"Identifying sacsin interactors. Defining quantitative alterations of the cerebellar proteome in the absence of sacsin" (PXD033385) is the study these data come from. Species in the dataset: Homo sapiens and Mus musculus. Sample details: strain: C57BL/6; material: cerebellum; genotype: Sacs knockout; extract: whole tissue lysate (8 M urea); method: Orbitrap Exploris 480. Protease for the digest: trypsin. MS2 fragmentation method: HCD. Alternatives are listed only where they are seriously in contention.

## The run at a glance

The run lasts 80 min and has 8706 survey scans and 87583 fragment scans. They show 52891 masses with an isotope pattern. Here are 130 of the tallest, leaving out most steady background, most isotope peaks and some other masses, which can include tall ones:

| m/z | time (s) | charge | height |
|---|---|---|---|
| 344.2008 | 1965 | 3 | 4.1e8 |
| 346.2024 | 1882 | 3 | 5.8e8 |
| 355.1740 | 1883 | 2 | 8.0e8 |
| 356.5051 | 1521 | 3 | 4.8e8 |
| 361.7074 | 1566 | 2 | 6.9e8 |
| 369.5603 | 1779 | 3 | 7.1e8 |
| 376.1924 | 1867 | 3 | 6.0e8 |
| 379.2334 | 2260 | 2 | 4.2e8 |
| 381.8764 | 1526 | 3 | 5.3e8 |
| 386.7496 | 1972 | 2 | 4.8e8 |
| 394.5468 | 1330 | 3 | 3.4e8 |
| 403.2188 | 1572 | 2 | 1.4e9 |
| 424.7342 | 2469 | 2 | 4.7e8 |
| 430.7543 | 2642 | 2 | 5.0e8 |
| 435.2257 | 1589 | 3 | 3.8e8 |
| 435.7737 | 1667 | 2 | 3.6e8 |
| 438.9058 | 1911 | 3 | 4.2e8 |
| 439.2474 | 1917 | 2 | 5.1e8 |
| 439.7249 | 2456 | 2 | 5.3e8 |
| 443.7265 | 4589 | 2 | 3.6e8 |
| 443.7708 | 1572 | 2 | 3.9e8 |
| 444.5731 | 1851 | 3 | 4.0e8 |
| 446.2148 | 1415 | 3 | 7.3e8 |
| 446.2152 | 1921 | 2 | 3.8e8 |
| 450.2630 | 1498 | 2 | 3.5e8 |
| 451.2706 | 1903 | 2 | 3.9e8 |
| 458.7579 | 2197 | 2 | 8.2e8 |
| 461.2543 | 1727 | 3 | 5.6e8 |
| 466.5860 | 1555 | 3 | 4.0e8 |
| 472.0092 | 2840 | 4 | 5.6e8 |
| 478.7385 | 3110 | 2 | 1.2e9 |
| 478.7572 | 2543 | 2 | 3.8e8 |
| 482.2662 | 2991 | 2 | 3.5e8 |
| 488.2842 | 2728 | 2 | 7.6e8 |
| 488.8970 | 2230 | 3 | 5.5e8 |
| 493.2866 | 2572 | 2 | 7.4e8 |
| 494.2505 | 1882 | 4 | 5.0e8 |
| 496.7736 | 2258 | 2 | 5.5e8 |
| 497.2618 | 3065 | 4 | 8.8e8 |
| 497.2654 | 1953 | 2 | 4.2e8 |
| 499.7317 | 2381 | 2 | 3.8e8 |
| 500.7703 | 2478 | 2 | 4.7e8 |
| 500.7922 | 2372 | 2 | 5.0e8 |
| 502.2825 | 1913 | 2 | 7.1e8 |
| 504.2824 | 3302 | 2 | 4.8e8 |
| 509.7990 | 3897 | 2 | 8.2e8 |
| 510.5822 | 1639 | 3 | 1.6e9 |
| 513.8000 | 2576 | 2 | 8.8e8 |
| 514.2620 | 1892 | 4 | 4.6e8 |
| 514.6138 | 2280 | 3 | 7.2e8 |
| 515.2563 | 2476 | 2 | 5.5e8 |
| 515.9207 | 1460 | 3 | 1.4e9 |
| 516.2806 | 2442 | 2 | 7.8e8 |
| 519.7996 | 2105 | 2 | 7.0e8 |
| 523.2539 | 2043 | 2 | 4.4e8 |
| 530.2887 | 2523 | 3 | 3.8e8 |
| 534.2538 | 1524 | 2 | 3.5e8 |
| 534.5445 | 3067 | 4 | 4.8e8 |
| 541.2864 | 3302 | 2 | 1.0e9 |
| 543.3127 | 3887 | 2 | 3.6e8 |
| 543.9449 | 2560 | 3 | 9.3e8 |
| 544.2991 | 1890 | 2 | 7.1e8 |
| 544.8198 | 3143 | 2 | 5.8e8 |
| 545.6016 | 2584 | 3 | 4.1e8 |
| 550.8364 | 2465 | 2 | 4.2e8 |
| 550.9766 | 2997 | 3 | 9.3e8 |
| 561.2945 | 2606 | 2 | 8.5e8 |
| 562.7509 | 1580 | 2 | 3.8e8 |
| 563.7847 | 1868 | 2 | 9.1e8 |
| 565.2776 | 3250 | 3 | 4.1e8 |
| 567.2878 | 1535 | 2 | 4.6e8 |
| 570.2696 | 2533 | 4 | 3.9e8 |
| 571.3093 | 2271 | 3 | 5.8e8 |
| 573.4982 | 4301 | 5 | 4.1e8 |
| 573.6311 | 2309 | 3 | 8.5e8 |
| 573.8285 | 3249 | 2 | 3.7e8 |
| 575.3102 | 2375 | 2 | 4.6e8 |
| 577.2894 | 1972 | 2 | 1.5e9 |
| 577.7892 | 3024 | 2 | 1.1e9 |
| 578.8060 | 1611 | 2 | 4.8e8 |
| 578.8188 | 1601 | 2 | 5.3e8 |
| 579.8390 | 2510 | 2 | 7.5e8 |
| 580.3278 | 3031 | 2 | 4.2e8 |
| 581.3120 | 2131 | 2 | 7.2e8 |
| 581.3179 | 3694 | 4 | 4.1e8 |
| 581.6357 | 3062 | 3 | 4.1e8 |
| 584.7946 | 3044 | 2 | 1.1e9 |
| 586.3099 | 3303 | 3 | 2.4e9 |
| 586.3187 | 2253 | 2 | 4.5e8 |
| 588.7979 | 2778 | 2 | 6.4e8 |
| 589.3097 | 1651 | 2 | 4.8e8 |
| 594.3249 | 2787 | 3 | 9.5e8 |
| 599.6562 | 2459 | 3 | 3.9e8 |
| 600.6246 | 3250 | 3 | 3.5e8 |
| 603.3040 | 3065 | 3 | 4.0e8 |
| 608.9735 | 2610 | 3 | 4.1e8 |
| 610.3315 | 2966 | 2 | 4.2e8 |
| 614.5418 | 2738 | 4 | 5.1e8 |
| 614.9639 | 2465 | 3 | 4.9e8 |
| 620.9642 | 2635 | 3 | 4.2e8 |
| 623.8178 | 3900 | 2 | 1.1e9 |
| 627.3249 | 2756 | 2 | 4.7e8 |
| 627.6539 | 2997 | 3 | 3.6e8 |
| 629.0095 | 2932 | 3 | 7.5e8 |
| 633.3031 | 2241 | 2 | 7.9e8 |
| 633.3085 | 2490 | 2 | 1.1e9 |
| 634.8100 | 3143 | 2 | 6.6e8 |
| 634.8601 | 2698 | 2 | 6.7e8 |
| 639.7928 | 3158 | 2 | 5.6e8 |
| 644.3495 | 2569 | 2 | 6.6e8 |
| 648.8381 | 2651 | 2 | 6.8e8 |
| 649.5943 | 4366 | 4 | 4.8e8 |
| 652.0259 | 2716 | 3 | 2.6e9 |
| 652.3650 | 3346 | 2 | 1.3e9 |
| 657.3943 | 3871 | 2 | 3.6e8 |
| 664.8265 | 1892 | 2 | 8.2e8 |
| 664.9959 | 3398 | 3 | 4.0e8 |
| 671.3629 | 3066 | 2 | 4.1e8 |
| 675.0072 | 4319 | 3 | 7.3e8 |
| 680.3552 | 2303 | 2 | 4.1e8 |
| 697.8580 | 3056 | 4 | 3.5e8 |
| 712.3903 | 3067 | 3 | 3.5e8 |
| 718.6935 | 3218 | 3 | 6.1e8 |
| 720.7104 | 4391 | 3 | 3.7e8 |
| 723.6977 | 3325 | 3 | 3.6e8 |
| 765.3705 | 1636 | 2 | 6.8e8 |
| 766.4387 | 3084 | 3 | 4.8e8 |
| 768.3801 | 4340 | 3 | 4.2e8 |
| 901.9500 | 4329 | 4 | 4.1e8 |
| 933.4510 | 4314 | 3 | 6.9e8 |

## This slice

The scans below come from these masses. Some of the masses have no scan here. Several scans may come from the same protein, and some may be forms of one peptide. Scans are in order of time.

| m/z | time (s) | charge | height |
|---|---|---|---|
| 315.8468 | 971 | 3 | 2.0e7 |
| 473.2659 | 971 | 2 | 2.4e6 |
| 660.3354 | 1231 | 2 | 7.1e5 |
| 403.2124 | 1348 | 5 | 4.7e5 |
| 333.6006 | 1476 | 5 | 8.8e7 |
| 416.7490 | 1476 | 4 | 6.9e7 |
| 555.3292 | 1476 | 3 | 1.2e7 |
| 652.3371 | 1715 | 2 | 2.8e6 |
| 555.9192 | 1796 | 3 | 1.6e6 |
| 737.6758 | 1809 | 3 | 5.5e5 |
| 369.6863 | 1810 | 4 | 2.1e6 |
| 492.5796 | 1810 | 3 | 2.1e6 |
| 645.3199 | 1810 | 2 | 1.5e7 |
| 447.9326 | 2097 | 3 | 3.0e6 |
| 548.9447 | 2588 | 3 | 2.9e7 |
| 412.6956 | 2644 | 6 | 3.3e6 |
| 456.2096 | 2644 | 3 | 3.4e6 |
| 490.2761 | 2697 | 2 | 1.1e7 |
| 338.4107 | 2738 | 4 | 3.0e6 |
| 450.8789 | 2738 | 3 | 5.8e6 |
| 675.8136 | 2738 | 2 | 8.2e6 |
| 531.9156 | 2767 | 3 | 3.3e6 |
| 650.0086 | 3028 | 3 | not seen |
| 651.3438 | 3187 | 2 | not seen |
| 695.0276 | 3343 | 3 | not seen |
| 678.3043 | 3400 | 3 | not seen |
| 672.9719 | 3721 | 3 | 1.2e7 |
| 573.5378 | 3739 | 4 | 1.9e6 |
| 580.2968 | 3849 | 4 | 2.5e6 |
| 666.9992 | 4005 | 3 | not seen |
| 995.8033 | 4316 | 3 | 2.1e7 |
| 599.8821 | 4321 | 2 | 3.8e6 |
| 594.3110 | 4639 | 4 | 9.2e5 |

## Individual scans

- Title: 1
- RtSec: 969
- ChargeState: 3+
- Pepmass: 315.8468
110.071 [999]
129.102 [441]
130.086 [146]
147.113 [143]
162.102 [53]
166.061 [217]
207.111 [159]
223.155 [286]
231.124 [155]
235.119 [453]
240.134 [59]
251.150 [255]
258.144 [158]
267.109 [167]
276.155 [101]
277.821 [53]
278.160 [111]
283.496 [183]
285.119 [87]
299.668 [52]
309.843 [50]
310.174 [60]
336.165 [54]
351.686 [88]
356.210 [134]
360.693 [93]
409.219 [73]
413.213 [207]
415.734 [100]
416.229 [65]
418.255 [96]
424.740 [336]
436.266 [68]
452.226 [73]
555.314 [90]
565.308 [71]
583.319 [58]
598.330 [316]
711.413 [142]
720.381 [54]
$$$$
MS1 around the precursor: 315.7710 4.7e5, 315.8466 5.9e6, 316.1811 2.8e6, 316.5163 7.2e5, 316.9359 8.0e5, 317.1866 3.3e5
Peaks accounted for: imm. H (110.07) | b2+ (235.12) | y1-H2O+ (129.10) | y7++ (424.74) | y5+ (598.33) | int HL-CO (223.16) | int HL (251.15) | y3+ (413.21) | y7+++ (283.50) | int HE (267.11) | y3++ (207.11) | y2-H2O+ (258.14) | y1-NH3+ (130.09) | y1+ (147.11) | y6+ (711.41) | y6++ (356.21) | y2+ (276.16) | y7-H2O++ (415.73) | int GKHE (452.23) | int HLGK (436.27) | y7-NH3++ (416.23) | p-NH3+++ (310.17) | y5++ (299.67) | p-H2O+++ (309.84)
Ranked matches:
- PHLGKHEK 99%
From: Creatine kinase B-type (Ckb, Q04447)

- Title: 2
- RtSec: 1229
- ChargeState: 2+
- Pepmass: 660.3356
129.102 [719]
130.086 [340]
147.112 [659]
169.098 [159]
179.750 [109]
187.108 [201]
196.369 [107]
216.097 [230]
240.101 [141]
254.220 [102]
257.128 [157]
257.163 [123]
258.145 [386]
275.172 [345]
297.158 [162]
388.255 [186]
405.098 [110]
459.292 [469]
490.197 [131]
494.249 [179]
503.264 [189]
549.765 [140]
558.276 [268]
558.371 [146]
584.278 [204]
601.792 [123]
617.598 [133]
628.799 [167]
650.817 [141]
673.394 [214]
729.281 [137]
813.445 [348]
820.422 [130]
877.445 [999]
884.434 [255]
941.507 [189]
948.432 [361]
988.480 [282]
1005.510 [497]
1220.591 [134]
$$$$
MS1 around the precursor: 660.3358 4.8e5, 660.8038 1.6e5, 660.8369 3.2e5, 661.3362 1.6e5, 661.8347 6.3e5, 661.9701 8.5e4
Peaks accounted for: y8+ (877.45) | y1-H2O+ (129.10) | y1+ (147.11) | y9+ (1005.51) | y4+ (459.29) | y2-NH3+ (258.15) | y8-CH4SO+ (813.45) | y2+ (275.17) | y1-NH3+ (130.09) | y9-NH3+ (988.48) | y10-H2O++ (558.28) | int SQ (216.10) | y6+ (673.39) | b2+ (187.11) | y9-CH4SO+ (941.51) | y3+ (388.26) | y9-H2O++ (494.25) | b3-H2O+ (297.16) | b2-H2O+ (169.10) | y11+ (1220.59) | y7+ (820.42) | y11-H2O++ (601.79) | y2-H2O+ (257.16)
Ranked matches:
- VSQQGM(ox)DVALQK 99%
From: Glutamate receptor ionotropic, delta-2 (Grid2, Q61625)

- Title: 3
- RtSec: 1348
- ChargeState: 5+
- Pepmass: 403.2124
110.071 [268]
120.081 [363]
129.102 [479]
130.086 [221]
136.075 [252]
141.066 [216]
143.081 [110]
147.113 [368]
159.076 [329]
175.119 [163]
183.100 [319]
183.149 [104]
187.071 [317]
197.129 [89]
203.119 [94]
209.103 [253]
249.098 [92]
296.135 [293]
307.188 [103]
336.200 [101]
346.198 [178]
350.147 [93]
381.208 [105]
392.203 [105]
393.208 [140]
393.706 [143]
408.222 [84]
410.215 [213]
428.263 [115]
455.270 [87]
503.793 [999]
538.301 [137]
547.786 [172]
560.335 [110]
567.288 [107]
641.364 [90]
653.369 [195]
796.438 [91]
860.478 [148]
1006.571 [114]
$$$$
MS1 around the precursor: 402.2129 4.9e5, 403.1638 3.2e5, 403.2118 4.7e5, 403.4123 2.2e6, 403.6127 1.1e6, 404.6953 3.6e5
Peaks accounted for: y9++ (503.79) | y1-H2O+ (129.10) | y1+ (147.11) | int GE-CO (159.08) | int GE (187.07) | b3+ (296.14) | imm. H (110.07) | b2+ (209.10) | y1-NH3+ (130.09) | y12++ (653.37) | y9+ (1006.57) | y10++ (560.34) | y9+++ (336.20) | y7+ (796.44) | y6-H2O+ (641.36) | y8++ (455.27)
Ranked matches:
- AHSPQGEGEIPLHRGEAVK 90%
From: SH3 and multiple ankyrin repeat domains protein 3 (Shank3, Q4ACU6)

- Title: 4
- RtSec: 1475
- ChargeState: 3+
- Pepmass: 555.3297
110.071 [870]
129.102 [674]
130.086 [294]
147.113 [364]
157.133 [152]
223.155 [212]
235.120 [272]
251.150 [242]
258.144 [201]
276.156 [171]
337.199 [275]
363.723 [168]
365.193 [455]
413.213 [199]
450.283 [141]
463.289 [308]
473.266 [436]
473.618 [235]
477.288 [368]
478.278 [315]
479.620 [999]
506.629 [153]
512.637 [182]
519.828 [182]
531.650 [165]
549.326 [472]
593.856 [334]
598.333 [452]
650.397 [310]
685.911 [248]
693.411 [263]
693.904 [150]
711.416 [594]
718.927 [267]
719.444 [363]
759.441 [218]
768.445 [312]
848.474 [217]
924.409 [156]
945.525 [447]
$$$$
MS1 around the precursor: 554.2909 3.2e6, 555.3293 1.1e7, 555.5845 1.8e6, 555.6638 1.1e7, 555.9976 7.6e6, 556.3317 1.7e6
Compared with scan 1, this peptide measures about 718.45 Da heavier. The peaks in common include that scan's y1+, y2+, y3+, y5+ and y6+.
Peaks accounted for: y12+++ (479.62) | imm. H (110.07) | y1-H2O+ (129.10) | y6+ (711.42) | p-H2O+++ (549.33) | b4+ (365.19) | y5+ (598.33) | y8+ (945.53) | y8++ (473.27) | b9++ (477.29) | y1+ (147.11) | y10++ (593.86) | b5+ (478.28) | y11++ (650.40) | y1-NH3+ (130.09) | a4+ (337.20) | int PH (235.12) | y12++ (718.93) | y6-H2O+ (693.41) | b13-H2O++ (685.91) | int HI (251.15) | b14++ (759.44) | y7+ (848.47) | int HI-CO (223.16) | y2-H2O+ (258.14) | y3+ (413.21) | y2+ (276.16) | y14+++ (531.65) | a5+ (450.28)
Ranked matches:
- AGVHIKLPHLGKHEK 99%
From: Creatine kinase B-type (Ckb, Q04447)

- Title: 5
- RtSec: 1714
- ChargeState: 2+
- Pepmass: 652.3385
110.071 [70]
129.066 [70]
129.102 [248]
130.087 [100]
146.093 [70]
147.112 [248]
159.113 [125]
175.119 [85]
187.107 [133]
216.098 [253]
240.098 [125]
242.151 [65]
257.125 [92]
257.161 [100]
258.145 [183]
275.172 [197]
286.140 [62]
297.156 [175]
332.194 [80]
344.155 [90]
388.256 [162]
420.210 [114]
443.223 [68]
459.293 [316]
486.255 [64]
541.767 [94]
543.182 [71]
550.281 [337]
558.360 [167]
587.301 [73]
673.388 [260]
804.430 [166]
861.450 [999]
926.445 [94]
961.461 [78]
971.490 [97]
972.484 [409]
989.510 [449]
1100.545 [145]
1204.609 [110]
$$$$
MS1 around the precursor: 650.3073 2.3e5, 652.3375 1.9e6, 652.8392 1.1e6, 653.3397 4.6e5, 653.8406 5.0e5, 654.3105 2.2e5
Relative to scan 2, this peptide measures about 15.99 Da lighter. The peaks in common include scan 2's b2+, y1+, y2+, y3+, y4+ and y6+. Moved by the same mass: that scan's y7+ to 804.43, y8+ to 861.45, y9+ to 989.51, y11+ to 1204.61.
Peaks accounted for: y8+ (861.45) | y9+ (989.51) | y9-NH3+ (972.48) | y10-H2O++ (550.28) | y4+ (459.29) | y6+ (673.39) | int SQ (216.10) | y1+ (147.11) | y1-H2O+ (129.10) | y2+ (275.17) | y2-NH3+ (258.15) | b3-H2O+ (297.16) | y5+ (558.36) | y7+ (804.43) | y3+ (388.26) | y10-NH3+ (1100.55) | b2+ (187.11) | a2+ (159.11) | y11+ (1204.61) | y1-NH3+ (130.09) | y2-H2O+ (257.16) | y9-H2O+ (971.49) | int QQ (257.13) | int SQQ (344.16) | b4+ (443.22) | int LQ (242.15) | y9-H2O++ (486.26) | int DVA (286.14)
Ranked matches:
- VSQQGMDVALQK 99%
From: Glutamate receptor ionotropic, delta-2 (Grid2, Q61625)

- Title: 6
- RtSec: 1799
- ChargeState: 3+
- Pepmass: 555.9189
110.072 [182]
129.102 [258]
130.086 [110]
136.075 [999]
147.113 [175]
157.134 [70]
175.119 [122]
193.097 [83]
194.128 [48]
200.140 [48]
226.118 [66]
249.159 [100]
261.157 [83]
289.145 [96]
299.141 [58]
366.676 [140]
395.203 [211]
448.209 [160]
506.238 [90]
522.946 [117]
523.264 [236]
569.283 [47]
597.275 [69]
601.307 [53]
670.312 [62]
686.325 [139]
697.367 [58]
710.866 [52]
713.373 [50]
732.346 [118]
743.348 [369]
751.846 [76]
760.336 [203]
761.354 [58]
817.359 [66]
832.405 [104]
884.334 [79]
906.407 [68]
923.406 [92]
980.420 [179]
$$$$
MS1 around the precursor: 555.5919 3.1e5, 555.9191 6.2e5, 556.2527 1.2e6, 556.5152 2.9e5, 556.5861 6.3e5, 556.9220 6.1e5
Peaks accounted for: imm. Y (136.08) | y6+ (743.35) | y4+ (523.26) | y3+ (395.20) | b5+ (760.34) | b7+ (980.42) | y5+ (686.33) | y1+ (175.12) | a5+ (732.35) | b6+ (923.41) | y4-NH3+ (506.24) | y11++ (751.85) | b4+ (597.28) | y7+ (906.41) | y10++ (670.31) | b4++ (299.14) | a4+ (569.28)
Ranked matches:
- YYRNYYGYQGYR 99%
From: Heterogeneous nuclear ribonucleoprotein U-like protein 2 (Hnrnpul2, Q00PI9)

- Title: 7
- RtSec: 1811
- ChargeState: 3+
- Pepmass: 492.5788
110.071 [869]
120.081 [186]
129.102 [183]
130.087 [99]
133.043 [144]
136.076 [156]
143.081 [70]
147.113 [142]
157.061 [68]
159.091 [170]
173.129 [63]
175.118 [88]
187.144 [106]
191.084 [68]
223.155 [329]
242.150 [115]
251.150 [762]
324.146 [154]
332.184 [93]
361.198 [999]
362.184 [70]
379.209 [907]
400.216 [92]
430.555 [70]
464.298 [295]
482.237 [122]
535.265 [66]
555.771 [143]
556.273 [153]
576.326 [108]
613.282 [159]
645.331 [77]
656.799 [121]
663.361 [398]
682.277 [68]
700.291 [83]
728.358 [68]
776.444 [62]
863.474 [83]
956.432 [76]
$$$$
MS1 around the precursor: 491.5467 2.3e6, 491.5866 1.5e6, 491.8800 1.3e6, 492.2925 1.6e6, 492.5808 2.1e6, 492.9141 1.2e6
Peaks accounted for: imm. H (110.07) | y5+ (663.36) | y1-H2O+ (129.10) | imm. W (159.09) | b2+ (324.15) | imm. C(cam) (133.04) | y1+ (147.11) | b11-NH3++ (656.80) | y4+ (576.33) | y1-NH3+ (130.09) | y5++ (332.18) | y7+ (863.47) | b6+ (700.29) | y11++ (645.33) | y11+++ (430.56) | b6-H2O+ (682.28) | y6+ (776.44)
Ranked matches:
- WHSMASLSC(cam)IRK 99%
From: Glutamate receptor ionotropic, delta-2 (Grid2, Q61625)

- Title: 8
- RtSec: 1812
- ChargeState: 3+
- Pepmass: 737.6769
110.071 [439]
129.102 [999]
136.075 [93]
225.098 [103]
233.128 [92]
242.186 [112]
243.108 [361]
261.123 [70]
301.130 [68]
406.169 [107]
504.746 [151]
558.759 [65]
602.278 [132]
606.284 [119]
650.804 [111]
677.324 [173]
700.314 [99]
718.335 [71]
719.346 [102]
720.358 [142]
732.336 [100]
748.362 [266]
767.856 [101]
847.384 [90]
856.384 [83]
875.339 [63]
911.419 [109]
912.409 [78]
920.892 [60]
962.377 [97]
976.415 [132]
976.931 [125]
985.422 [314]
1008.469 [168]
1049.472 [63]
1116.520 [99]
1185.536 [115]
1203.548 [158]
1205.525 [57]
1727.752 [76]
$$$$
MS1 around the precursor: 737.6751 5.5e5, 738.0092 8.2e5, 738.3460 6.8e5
Peaks accounted for: imm. H (110.07) | y2+ (243.11) | y17++ (985.42) | y7+ (748.36) | y6+ (677.32) | y9+ (1008.47) | b10+ (1203.55) | y9++ (504.75) | y17-H2O++ (976.42) | b10++ (602.28) | y5+ (606.28) | b10-H2O+ (1185.54) | b2+ (242.19) | b11++ (650.80) | y8+ (911.42) | y3+ (406.17) | y2-H2O+ (225.10) | b13++ (767.86) | b12++ (732.34) | b9+ (1116.52) | imm. Y (136.08) | int PY-CO (233.13) | y15-H2O++ (847.38) | y15++ (856.38) | int PY (261.12) | int YH (301.13) | b9++ (558.76) | y18++ (1049.47) | y16++ (920.89)
Ranked matches:
- LKEESRDEESPYAASLYHS 99%
From: LysM and putative peptidoglycan-binding domain-containing protein 2 (Lysmd2, G3X915)

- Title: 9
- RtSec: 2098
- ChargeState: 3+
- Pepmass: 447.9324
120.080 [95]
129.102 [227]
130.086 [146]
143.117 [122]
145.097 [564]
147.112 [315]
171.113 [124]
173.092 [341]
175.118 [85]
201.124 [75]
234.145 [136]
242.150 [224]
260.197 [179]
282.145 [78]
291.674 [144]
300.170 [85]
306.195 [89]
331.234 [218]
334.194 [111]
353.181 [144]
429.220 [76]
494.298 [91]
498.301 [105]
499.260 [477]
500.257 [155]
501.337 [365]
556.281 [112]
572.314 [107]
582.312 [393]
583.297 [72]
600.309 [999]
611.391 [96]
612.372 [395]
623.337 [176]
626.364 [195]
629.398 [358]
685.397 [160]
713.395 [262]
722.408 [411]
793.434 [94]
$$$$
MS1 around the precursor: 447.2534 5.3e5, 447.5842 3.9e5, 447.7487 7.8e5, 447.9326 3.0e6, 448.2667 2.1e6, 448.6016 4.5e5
Peaks accounted for: b6+ (600.31) | b5+ (499.26) | y6-NH3+ (612.37) | y5+ (501.34) | y6+ (629.40) | y1+ (147.11) | b7+ (713.40) | y1-H2O+ (129.10) | int LQ (242.15) | y3+ (331.23) | y2+ (260.20) | a7+ (685.40) | y1-NH3+ (130.09) | int GI (171.11) | int GI-CO (143.12) | a6+ (572.31) | b2-NH3++ (120.08)
Ranked matches:
- VRAGDTLQGIALK 99%
From: LysM and putative peptidoglycan-binding domain-containing protein 2 (Lysmd2, G3X915)

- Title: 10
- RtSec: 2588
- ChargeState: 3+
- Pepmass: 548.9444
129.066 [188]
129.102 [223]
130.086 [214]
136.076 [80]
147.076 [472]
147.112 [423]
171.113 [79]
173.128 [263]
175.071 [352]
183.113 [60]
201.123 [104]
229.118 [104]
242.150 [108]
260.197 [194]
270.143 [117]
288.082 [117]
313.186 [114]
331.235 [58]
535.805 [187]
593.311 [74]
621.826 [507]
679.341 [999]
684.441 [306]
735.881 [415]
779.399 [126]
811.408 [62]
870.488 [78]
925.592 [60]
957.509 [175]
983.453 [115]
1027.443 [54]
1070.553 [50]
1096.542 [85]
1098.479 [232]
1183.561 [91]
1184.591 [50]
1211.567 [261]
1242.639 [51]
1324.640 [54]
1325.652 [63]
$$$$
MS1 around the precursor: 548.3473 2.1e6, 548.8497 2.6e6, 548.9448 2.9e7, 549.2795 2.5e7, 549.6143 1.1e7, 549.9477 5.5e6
Peaks accounted for: y12++ (679.34) | y11++ (621.83) | a2+ (147.08) | y1+ (147.11) | y13++ (735.88) | b2+ (175.07) | int SL-CO (173.13) | y1-H2O+ (129.10) | y1-NH3+ (130.09) | y2+ (260.20) | y9++ (535.81) | y8+ (957.51) | y14++ (779.40) | int DGD (288.08) | b3-H2O+ (270.14) | int LD (229.12) | int SL (201.12) | imm. Y (136.08) | y7+ (870.49) | y10++ (593.31) | int SL-H2O (183.11) | y3+ (331.24) | y11+ (1242.64)
Ranked matches:
- SSLDGDLSGRYYALK 99%
From: Creatine kinase B-type (Ckb, Q04447)

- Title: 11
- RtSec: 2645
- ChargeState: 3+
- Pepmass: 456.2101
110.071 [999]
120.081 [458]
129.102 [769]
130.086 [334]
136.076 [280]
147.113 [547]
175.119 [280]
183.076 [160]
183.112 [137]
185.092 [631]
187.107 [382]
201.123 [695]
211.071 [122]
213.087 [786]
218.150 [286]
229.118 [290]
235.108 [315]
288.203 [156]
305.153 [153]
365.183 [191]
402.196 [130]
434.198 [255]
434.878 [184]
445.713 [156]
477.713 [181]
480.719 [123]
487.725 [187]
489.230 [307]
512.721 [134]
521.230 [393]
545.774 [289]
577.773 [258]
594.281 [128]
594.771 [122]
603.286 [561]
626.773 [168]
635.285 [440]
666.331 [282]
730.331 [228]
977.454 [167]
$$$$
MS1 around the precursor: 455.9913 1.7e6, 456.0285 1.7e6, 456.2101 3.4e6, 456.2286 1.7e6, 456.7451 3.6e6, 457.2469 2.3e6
Peaks accounted for: imm. H (110.07) | b2+ (213.09) | y1-H2O+ (129.10) | y2-NH3+ (201.12) | a2+ (185.09) | y11-CH4SO++ (603.29) | y1+ (147.11) | y11++ (635.29) | y9++ (521.23) | y1-NH3+ (130.09) | y9-CH4SO++ (489.23) | int DL (229.12) | y10-CH4SO++ (545.77) | y2+ (218.15) | y6-CH4SO+ (666.33) | y10++ (577.77) | y7++ (434.20) | y6+ (730.33) | y3+ (365.18) | p-CH4SO+++ (434.88) | y8++ (477.71) | y11-NH3++ (626.77) | y9-CH4SO+ (977.45) | y8-CH4SO++ (445.71) | y9-NH3++ (512.72) | y7-CH4SO++ (402.20)
Ranked matches:
- PDLSSHNNHM(ox)AK 95%
From: Creatine kinase B-type (Ckb, Q04447)

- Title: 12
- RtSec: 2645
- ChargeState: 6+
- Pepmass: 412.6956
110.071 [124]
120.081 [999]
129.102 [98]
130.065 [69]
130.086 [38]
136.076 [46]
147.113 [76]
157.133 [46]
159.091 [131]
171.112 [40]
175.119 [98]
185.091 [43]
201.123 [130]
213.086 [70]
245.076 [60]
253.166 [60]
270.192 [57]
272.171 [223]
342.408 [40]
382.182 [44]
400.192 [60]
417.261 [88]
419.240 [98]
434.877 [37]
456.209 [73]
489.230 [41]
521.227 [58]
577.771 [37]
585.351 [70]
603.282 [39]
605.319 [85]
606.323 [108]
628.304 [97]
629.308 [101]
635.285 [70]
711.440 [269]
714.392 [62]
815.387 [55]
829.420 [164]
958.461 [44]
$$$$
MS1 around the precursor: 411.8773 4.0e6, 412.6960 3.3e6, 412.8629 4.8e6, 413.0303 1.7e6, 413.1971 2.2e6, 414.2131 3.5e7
Relative to scan 11, this peptide measures about 1104.52 Da heavier. The two peak together, so the shorter may have broken off the longer in the ion source. Shared peaks include that scan's y1+, y9++, y10++ and y11++.
Peaks accounted for: imm. F (120.08) | b7+ (829.42) | y2-NH3+ (201.12) | imm. H (110.07) | y1-H2O+ (129.10) | b3+ (417.26) | y1+ (147.11) | y12+++ (456.21) | y11++ (635.29) | b5+ (585.35) | int PD (213.09) | b6+ (714.39) | b2-NH3+ (253.17) | int ED (245.08) | y9++ (521.23) | b2+ (270.19) | b8+ (958.46) | int PD-CO (185.09) | y9-CH4SO++ (489.23) | y11-CH4SO++ (603.28) | y1-NH3+ (130.09) | y10++ (577.77)
Ranked matches:
- LRFPAEDEFPDLSSHNNHM(ox)AK 99%
From: Creatine kinase B-type (Ckb, Q04447)
Probably mixed in: ERNLDWFPR (3+), giving y1+ (175.12) | y2+ (272.17) | b3+ (400.19) | y3+ (419.24) | y4+ (605.32) | b5+ (628.30)

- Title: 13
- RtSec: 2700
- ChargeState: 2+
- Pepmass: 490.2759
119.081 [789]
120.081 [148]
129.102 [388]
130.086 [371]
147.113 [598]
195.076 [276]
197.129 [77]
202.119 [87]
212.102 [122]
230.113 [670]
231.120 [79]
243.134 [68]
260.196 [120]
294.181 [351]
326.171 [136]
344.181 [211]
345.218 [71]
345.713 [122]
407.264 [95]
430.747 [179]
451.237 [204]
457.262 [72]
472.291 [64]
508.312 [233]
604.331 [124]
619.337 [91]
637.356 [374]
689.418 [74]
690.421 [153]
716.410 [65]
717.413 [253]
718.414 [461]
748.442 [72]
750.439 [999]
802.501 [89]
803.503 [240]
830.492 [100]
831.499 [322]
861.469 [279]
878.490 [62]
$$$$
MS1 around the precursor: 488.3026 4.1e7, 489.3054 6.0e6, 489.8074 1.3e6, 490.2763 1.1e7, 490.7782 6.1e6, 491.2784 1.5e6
Peaks accounted for: y6+ (750.44) | b2+ (230.11) | y1+ (147.11) | y1-H2O+ (129.10) | y5+ (637.36) | y1-NH3+ (130.09) | y2+ (294.18) | y7-NH3+ (861.47) | y4+ (508.31) | int IET (344.18) | y7-H2O++ (430.75) | imm. F (120.08) | b3-NH3+ (326.17) | b2-H2O+ (212.10) | y3+ (407.26) | a2+ (202.12) | int IETL (457.26) | int IE (243.13) | y7+ (878.49)
Ranked matches:
- TQIETLFK 99%
From: Creatine kinase B-type (Ckb, Q04447)

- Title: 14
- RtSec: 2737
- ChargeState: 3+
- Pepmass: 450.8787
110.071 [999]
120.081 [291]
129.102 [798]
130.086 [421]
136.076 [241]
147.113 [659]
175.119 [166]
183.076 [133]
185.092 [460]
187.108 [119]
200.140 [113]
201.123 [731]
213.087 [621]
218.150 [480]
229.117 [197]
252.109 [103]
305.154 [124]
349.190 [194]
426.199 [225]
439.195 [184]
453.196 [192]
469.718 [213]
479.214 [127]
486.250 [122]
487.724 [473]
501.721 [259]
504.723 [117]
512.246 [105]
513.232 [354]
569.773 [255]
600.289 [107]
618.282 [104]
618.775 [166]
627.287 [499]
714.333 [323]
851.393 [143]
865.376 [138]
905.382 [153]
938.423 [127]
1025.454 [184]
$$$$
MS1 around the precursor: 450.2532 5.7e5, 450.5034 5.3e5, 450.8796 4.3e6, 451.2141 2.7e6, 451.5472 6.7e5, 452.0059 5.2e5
Compared with scan 11, the neutral mass is about 15.99 Da lighter. The peaks in common include scan 11's b2+, y1+ and y2+. Moved by the same mass, divided by the ion's charge: scan 11's y3+ to 349.19, y6+ to 714.33, y7++ to 426.20, y8++ to 469.72, y9++ to 513.23.
Peaks accounted for: imm. H (110.07) | y1-H2O+ (129.10) | y2-NH3+ (201.12) | y1+ (147.11) | b2+ (213.09) | y11++ (627.29) | y2+ (218.15) | a2+ (185.09) | y1-NH3+ (130.09) | y9++ (513.23) | y6+ (714.33) | b9++ (501.72) | y10++ (569.77) | y7++ (426.20) | y8++ (469.72) | int DL (229.12) | y3+ (349.19) | y9+ (1025.45) | y11-NH3++ (618.78) | y7+ (851.39) | b8+ (865.38) | y8+ (938.42) | y4+ (486.25) | y9-NH3++ (504.72) | y2-H2O+ (200.14) | y5+ (600.29) | y11-H2O++ (618.28) | int HN (252.11)
Ranked matches:
- PDLSSHNNHMAK 99%
From: Creatine kinase B-type (Ckb, Q04447)

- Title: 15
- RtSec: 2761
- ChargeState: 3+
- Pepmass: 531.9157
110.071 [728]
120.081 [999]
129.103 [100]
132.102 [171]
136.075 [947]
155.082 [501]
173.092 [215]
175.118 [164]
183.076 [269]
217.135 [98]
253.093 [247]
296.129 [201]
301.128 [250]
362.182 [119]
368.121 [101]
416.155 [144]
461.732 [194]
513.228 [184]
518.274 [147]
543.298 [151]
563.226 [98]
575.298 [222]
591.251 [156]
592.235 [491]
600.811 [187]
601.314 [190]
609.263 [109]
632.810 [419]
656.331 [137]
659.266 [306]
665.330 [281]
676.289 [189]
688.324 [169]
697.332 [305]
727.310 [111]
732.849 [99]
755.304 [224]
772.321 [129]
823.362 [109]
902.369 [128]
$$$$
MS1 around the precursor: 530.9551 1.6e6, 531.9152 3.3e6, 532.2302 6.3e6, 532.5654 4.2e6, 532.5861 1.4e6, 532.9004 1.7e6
Peaks accounted for: y10++ (632.81) | y11++ (697.33) | y11-CH4SO++ (665.33) | b2-H2O+ (183.08) | y9++ (575.30) | a2+ (173.09) | y7++ (461.73) | y10-CH4SO++ 13C (601.31) | y10-CH4SO++ (600.81) | y11-H2O++ (688.32) | y1+ (175.12) | y9-CH4SO++ (543.30) | y8++ (518.27) | y12++ (732.85)
Ranked matches:
- EAEDNIREMLM(ox)AR 60%
- EAEDNIREM(ox)LMAR 35%
From: Prefoldin subunit 1 (Pfdn1, Q9CWM4)

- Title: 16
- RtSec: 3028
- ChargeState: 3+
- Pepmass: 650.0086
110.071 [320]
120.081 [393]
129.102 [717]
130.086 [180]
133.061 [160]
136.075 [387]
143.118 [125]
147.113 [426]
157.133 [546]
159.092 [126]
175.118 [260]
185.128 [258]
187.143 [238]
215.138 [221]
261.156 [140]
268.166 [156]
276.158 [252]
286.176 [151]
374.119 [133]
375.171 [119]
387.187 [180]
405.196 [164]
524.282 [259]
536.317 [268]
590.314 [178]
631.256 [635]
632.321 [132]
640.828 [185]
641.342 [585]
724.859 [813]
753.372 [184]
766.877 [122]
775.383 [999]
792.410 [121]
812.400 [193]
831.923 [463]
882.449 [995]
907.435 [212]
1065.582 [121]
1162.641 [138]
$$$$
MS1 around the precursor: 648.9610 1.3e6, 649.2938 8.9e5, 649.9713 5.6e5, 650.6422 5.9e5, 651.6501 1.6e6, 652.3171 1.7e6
Peaks accounted for: y13++ (775.38) | y15++ (882.45) | y12++ (724.86) | a2+ (157.13) | y14++ (831.92) | imm. F (120.08) | y1+ (175.12) | y4+ (524.28) | b2+ (185.13) | int LT-CO (187.14) | int LT (215.14) | b3-H2O+ (268.17) | b3+ (286.18) | y13-NH3++ (766.88)
Ranked matches:
- ALTITPDRENVVDFTTR 90%
From: Glutamate receptor ionotropic, delta-2 (Grid2, Q61625)

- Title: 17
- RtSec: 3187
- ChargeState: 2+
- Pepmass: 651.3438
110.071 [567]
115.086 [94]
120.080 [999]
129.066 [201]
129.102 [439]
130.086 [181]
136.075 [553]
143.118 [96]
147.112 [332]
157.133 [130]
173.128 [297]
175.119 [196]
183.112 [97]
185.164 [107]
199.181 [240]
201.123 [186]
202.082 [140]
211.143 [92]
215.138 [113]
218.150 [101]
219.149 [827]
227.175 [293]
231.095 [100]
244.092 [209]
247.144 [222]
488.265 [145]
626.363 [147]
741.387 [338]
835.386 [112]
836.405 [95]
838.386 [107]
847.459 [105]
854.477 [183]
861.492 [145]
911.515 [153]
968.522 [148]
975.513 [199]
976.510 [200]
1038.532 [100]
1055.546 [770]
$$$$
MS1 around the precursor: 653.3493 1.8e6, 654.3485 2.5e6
Peaks accounted for: imm. F (120.08) | a2+ (219.15) | y10+ (1055.55) | imm. H (110.07) | y1-H2O+ (129.10) | y7+ (741.39) | y1+ (147.11) | b2+ (247.14) | y2-NH3+ (201.12) | y8+ (854.48) | y1-NH3+ (130.09) | y9+ (968.52) | y6+ (626.36) | int SN (202.08) | y2+ (218.15)
Ranked matches:
- FVSNIDGTHIAK 99%
From: Glucose-6-phosphate isomerase (Gpi, P06745)

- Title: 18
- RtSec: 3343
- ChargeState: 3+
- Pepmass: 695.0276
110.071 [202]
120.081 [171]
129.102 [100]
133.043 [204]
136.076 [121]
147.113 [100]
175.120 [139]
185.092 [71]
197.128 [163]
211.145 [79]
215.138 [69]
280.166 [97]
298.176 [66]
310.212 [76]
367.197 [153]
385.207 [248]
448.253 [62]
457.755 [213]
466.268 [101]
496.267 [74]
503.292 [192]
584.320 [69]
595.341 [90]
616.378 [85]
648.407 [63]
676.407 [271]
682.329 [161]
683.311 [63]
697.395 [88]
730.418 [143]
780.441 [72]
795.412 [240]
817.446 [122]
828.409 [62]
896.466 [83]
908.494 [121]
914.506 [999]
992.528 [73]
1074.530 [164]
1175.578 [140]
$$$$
Peaks accounted for: y9+ (914.51) | b7+ (795.41) | y9++ (457.76) | imm. C(cam) (133.04) | imm. H (110.07) | y5+ (503.29) | y10+ (1074.53) | int LT-H2O (197.13) | b6+ (682.33) | y7+ (730.42) | y11+ (1175.58) | y1+ (175.12) | y8+ (817.45) | b8+ (908.49) | imm. Y (136.08) | y6+ (616.38) | b9-H2O++ (496.27) | int PS (185.09) | int LT (215.14)
Ranked matches:
- NPHLGYILTC(cam)PSNLGTGLR 99%
From: Creatine kinase B-type (Ckb, Q04447)

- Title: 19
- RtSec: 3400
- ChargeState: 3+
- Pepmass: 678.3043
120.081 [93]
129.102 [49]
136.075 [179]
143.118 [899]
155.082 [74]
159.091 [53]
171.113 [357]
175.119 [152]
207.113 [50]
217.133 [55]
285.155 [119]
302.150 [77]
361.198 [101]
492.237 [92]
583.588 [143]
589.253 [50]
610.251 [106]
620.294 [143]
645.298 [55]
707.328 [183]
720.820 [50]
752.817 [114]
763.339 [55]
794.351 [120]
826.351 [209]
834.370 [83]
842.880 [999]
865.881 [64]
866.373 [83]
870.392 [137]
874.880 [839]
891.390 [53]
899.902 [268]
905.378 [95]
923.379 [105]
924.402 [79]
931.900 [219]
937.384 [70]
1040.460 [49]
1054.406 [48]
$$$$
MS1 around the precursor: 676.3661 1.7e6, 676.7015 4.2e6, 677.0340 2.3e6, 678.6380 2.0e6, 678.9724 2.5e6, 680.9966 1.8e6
Peaks accounted for: y13-CH4SO++ (842.88) | a2+ (143.12) | y13++ (874.88) | b2+ (171.11) | y14-CH4SO++ (899.90) | y14++ (931.90) | y12++ (826.35) | y5+ (707.33) | imm. Y (136.08) | y1+ (175.12) | y13+++ (583.59) | y4+ (620.29) | y6+ (870.39) | y12-CH4SO++ (794.35) | b3+ (285.16) | y11++ (752.82) | y9++ (610.25) | y14-NH3++ (923.38) | y2+ (361.20) | imm. F (120.08) | y3+ (492.24) | y13-NH3++ (866.37) | y13-H2O++ (865.88) | int PFERD (645.30) | imm. W (159.09) | y11-CH4SO++ (720.82) | y8-CH4SO+ (1040.46)
Ranked matches:
- GLNPFERDSM(ox)YSQMWR 99%
From: Glutamate receptor ionotropic, delta-2 (Grid2, Q61625)

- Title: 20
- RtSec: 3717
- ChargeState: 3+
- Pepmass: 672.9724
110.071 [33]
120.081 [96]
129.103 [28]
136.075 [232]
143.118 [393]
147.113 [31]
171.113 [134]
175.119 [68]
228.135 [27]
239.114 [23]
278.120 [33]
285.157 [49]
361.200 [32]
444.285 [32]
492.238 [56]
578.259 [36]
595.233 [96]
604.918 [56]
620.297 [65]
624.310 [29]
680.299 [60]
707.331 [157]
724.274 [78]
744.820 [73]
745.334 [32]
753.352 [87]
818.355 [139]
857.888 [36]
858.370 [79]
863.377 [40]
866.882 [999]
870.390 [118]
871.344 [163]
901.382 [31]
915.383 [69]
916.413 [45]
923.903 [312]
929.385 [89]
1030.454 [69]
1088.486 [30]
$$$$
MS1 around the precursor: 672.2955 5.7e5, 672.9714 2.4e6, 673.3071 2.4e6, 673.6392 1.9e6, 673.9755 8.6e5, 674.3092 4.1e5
Against scan 19, this peptide measures about 16.00 Da lighter. Recurring here: scan 19's b2+, b3+, y1+, y2+, y3+, y4+, y5+ and y6+. Moved by the same mass, divided by the ion's charge: scan 19's y11++ to 744.82, y12++ to 818.36, y13++ to 866.88, y13+++ to 578.26, y14++ to 923.90.
Peaks accounted for: y13++ (866.88) | a2+ (143.12) | y14++ (923.90) | imm. Y (136.08) | y5+ (707.33) | y12++ (818.36) | b2+ (171.11) | y6+ (870.39) | imm. F (120.08) | y13-NH3++ (858.37) | y11++ (744.82) | y14-NH3++ (915.38) | y1+ (175.12) | y4+ (620.30) | y10++ (680.30) | y3+ (492.24) | b3+ (285.16) | y13+++ (578.26) | y2+ (361.20) | int LN (228.14)
Ranked matches:
- GLNPFERDSMYSQMWR 99%
From: Glutamate receptor ionotropic, delta-2 (Grid2, Q61625)

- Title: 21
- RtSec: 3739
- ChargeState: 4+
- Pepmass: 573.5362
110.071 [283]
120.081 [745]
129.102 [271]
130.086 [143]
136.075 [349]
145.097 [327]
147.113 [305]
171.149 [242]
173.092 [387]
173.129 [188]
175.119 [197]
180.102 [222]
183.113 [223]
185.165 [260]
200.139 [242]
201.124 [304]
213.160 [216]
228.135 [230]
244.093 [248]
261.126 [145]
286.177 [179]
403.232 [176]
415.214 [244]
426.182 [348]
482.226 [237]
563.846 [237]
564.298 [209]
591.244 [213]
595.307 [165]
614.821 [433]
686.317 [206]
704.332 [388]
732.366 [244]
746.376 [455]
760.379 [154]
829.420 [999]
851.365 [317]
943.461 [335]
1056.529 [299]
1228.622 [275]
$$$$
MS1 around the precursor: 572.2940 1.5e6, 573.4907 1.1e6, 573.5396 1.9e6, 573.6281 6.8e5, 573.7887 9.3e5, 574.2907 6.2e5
Peaks accounted for: y7+ (829.42) | y11++ (614.82) | b6+ (704.33) | int TA (173.09) | imm. Y (136.08) | y8+ (943.46) | int TA-CO (145.10) | b7+ (851.37) | y1+ (147.11) | int SL (201.12) | imm. H (110.07) | y11+ (1228.62) | y1-H2O+ (129.10) | int LV-CO (185.17) | int NE (244.09) | y6+ (732.37) | y7++ (415.21) | int LN-CO (200.14) | y4+ (482.23) | int LN (228.14) | int SL-H2O (183.11) | int LV (213.16) | b5+ (591.24) | y10++ (564.30) | b6-H2O+ (686.32) | int SL-CO (173.13) | int TAL (286.18) | y5+ (595.31) | b2+ (261.13) | y1-NH3+ (130.09)
Ranked matches:
- LM(ox)NESLM(ox)LVTALNPHIGYDK 90%
From: Fumarate hydratase, mitochondrial (Fh, P97807)

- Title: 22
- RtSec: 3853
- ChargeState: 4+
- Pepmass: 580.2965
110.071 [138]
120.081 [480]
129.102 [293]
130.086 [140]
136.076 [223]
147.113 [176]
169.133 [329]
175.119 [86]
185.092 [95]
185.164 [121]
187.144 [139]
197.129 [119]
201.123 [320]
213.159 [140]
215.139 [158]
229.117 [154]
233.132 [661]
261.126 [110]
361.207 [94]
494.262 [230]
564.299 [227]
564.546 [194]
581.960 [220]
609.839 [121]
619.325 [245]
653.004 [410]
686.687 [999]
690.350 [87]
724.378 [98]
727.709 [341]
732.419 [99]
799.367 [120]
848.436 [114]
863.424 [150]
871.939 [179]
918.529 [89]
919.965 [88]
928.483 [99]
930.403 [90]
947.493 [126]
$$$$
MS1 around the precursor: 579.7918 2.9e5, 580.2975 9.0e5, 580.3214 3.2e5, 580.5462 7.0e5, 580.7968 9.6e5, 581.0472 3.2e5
Peaks accounted for: y16+++ (686.69) | a2+ (233.13) | imm. F (120.08) | y15+++ (653.00) | y14+++ (619.33) | y11+++ (494.26) | p-CH4SO++++ (564.30) | imm. Y (136.08) | p-CH4SO++++ 13C (564.55) | y13++ (871.94) | int IT (215.14) | y13-NH3++ (863.42) | int IT-CO (187.14) | b2-CH4SO+ (197.13) | b2+ (261.13) | y14++ (928.48) | y17+++ (724.38) | y5++ (361.21) | y14-NH3++ (919.97) | y1+ (175.12)
Ranked matches:
- M(ox)ITTLFDTMRIEELNRYR 90%
From: Glutamate receptor ionotropic, delta-2 (Grid2, Q61625)

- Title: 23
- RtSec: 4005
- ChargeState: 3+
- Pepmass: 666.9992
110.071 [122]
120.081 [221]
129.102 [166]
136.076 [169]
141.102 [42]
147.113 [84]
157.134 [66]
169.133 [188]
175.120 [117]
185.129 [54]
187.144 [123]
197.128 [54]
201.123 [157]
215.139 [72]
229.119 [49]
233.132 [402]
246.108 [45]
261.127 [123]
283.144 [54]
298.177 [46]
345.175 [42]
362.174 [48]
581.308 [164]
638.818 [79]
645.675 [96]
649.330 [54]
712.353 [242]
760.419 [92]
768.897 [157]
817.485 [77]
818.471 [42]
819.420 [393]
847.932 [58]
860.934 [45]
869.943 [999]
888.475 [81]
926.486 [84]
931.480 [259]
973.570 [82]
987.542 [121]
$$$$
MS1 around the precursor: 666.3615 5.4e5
Relative to scan 22, the neutral mass is about 319.18 Da lighter. The peaks in common include that scan's b2+ and y1+. Shifted by that mass, divided by the ion's charge: that scan's y13++ to 712.35 (y11++ here), y14++ to 768.90 (y12++ here).
Peaks accounted for: y14++ (869.94) | a2+ (233.13) | y13++ (819.42) | y11++ (712.35) | imm. F (120.08) | y9++ (581.31) | y12++ (768.90) | b2+ (261.13) | int IT-CO (187.14) | y1+ (175.12) | p-CH4SO+++ (645.68) | y15++ (926.49) | y10++ (638.82) | int IT (215.14) | b2-CH4SO+ (197.13) | b3+ (362.17) | b3-CH4SO+ (298.18) | y14-H2O++ (860.93)
Ranked matches:
- M(ox)ITTLFDTMRIEELNR 90%
From: Glutamate receptor ionotropic, delta-2 (Grid2, Q61625)
Probably mixed in: TSGVVQGVASVAEK (2+), giving y1+ (147.11) | b3+ (246.11) | b4+ (345.18) | y8+ (760.42) | y9+ (888.48) | y10+ (987.54)

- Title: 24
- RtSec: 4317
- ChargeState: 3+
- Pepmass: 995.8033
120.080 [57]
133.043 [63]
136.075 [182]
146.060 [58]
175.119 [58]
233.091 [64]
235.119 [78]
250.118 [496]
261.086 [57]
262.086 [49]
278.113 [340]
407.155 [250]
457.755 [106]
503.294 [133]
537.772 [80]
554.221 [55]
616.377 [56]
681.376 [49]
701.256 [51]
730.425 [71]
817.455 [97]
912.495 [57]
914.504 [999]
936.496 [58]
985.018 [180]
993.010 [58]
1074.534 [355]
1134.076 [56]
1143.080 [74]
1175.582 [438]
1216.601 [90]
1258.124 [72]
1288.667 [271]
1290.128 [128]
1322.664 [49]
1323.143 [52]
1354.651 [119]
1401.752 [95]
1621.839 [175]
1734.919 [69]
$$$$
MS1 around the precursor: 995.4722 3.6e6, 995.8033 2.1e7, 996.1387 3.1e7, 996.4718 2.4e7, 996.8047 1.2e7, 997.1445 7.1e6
Against scan 18, this peptide measures about 902.33 Da heavier. Shared peaks include scan 18's y5+, y6+, y7+, y8+, y9+, y9++, y10+ and y11+.
Peaks accounted for: y9+ (914.50) | a2+ (250.12) | y11+ (1175.58) | y10+ (1074.53) | b2+ (278.11) | y12+ (1288.67) | b3+ (407.16) | imm. Y (136.08) | y18++ (985.02) | y15+ (1621.84) | y5+ (503.29) | y22++ (1290.13) | y23++ (1354.65) | y9++ (457.76) | y8+ (817.46) | y13+ (1401.75) | y21++ (1216.60) | y10++ (537.77) | int PH (235.12) | y20++ (1143.08) | y22-CH4SO++ (1258.12) | y7+ (730.43) | y16+ (1734.92) | imm. C(cam) (133.04) | y1+ (175.12) | y17++ (936.50) | imm. F (120.08) | b2-NH3+ (261.09) | y6+ (616.38) | y20-H2O++ (1134.08) | b4+ (554.22) | b5+ (701.26) | int TC(cam) (262.09) | int PHLGYI (681.38)
Ranked matches:
- NYEFM(ox)W(ox)NPHLGYILTC(cam)PSNLGTGLR 70%
From: Creatine kinase B-type (Ckb, Q04447), if the peptide is right

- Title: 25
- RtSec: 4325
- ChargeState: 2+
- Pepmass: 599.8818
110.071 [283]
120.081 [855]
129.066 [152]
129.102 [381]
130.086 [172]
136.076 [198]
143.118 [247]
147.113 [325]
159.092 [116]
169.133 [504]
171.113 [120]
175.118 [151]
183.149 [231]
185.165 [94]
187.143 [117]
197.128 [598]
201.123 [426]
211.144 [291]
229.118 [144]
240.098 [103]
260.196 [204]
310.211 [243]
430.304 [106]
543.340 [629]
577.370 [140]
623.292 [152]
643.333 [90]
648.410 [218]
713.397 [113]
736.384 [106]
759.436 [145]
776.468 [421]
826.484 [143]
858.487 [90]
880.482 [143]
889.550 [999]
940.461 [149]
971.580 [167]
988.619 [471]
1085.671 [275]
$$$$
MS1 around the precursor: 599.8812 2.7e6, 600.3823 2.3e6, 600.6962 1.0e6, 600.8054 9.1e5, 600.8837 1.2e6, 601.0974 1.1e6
Peaks accounted for: y8+ (889.55) | imm. F (120.08) | y10++ (543.34) | int PV (197.13) | int PV-CO (169.13) | y9+ (988.62) | y7+ (776.47) | y1-H2O+ (129.10) | y1+ (147.11) | b2+ (211.14) | y10+ (1085.67) | int GI-CO (143.12) | b3+ (310.21) | a2+ (183.15) | y6+ (648.41) | y2+ (260.20) | y1-NH3+ (130.09) | y7-NH3+ (759.44) | b8+ (826.48) | y5+ (577.37) | int GI (171.11) | y4+ (430.30)
Ranked matches:
- IPVIQAFGILK 99%
From: Fumarate hydratase, mitochondrial (Fh, P97807)

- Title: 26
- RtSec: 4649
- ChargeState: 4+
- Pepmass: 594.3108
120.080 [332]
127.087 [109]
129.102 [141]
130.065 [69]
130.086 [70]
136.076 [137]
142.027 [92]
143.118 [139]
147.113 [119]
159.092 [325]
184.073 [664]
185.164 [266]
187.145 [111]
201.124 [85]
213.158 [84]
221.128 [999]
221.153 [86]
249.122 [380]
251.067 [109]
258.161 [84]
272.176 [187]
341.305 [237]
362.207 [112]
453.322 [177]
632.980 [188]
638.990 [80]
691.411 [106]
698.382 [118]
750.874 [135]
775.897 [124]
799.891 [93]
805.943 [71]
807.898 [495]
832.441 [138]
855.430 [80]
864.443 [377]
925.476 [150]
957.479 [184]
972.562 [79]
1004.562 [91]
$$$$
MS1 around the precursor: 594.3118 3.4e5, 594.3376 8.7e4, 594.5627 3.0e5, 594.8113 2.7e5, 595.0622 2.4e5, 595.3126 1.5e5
Peaks accounted for: a2+ (221.13) | y13++ (807.90) | b2+ (249.12) | y14++ (864.44) | imm. F (120.08) | imm. W (159.09) | int LV-CO (185.16) | y15++ (957.48) | y15-CH4SO++ (925.48) | y1-H2O+ (129.10) | y14-CH4SO++ (832.44) | y12++ (750.87) | y13-CH4SO++ (775.90) | y1+ (147.11) | b3+ (362.21) | int IS (201.12) | int LV (213.16) | y14-H2O++ (855.43) | y8-H2O+ (972.56) | y1-NH3+ (130.09)
Ranked matches:
- TFLVWINEEDHLRVISM(ox)QK 90%
From: Creatine kinase B-type (Ckb, Q04447)

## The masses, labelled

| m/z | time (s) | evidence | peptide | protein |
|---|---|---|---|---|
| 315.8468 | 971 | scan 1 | PHLGKHEK | Ckb |
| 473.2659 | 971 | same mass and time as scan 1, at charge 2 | PHLGKHEK | Ckb |
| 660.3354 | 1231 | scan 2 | VSQQGM(ox)DVALQK | Grid2 |
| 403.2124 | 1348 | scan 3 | AHSPQGEGEIPLHRGEAVK | Shank3 |
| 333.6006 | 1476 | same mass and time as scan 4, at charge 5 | AGVHIKLPHLGKHEK | Ckb |
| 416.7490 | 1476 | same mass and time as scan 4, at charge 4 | AGVHIKLPHLGKHEK | Ckb |
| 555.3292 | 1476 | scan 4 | AGVHIKLPHLGKHEK | Ckb |
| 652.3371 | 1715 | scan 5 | VSQQGMDVALQK | Grid2 |
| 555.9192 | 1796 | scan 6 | YYRNYYGYQGYR | Hnrnpul2 |
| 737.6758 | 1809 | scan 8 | LKEESRDEESPYAASLYHS | Lysmd2 |
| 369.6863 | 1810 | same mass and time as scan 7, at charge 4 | WHSMASLSC(cam)IRK | Grid2 |
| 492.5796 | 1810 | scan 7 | WHSMASLSC(cam)IRK | Grid2 |
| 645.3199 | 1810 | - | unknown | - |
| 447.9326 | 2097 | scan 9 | VRAGDTLQGIALK | Lysmd2 |
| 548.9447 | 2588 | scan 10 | SSLDGDLSGRYYALK | Ckb |
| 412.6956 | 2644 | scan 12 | LRFPAEDEFPDLSSHNNHM(ox)AK | Ckb |
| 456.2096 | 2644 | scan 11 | PDLSSHNNHM(ox)AK | Ckb |
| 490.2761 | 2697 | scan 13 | TQIETLFK | Ckb |
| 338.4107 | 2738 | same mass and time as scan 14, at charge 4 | PDLSSHNNHMAK | Ckb |
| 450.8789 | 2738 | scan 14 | PDLSSHNNHMAK | Ckb |
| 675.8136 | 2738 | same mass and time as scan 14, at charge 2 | PDLSSHNNHMAK | Ckb |
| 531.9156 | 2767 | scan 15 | EAEDNIREMLM(ox)AR (site uncertain) | Pfdn1 |
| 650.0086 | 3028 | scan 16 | ALTITPDRENVVDFTTR | Grid2 |
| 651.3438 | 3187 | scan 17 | FVSNIDGTHIAK | Gpi |
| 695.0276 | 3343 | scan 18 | NPHLGYILTC(cam)PSNLGTGLR | Ckb |
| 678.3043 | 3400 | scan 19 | GLNPFERDSM(ox)YSQMWR | Grid2 |
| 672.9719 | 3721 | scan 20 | GLNPFERDSMYSQMWR | Grid2 |
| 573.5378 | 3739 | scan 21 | LM(ox)NESLM(ox)LVTALNPHIGYDK | Fh |
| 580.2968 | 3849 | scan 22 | M(ox)ITTLFDTMRIEELNRYR | Grid2 |
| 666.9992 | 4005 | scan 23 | M(ox)ITTLFDTMRIEELNR | Grid2 |
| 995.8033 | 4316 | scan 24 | NYEFM(ox)W(ox)NPHLGYILTC(cam)PSNLGTGLR (uncertain) | Ckb, if the peptide is right |
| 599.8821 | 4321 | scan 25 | IPVIQAFGILK | Fh |
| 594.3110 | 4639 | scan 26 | TFLVWINEEDHLRVISM(ox)QK | Ckb |

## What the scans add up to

- Scans 1, 4, 10, 11, 12, 13, 14, 18 and 26: 8 peptides of Creatine kinase B-type (Ckb, Q04447). These scans cover residues 12-32, 163-177, 224-242, 258-265 and 274-307 of its 381 residues. Scan 24 may belong here too.
- Scans 2, 5, 7, 16, 19, 20, 22 and 23: 6 peptides of Glutamate receptor ionotropic, delta-2 (Grid2, Q61625). These scans cover residues 188-199, 207-224, 347-358, 523-539 and 695-710 of its 1007 residues.
- Scans 8 and 9: 2 peptides of LysM and putative peptidoglycan-binding domain-containing protein 2 (Lysmd2, G3X915). These scans cover residues 75-87 and 197-215 of its 215 residues.
- Scans 21 and 25: 2 peptides of Fumarate hydratase, mitochondrial (Fh, P97807). These scans cover residues 87-97 and 445-464 of its 507 residues.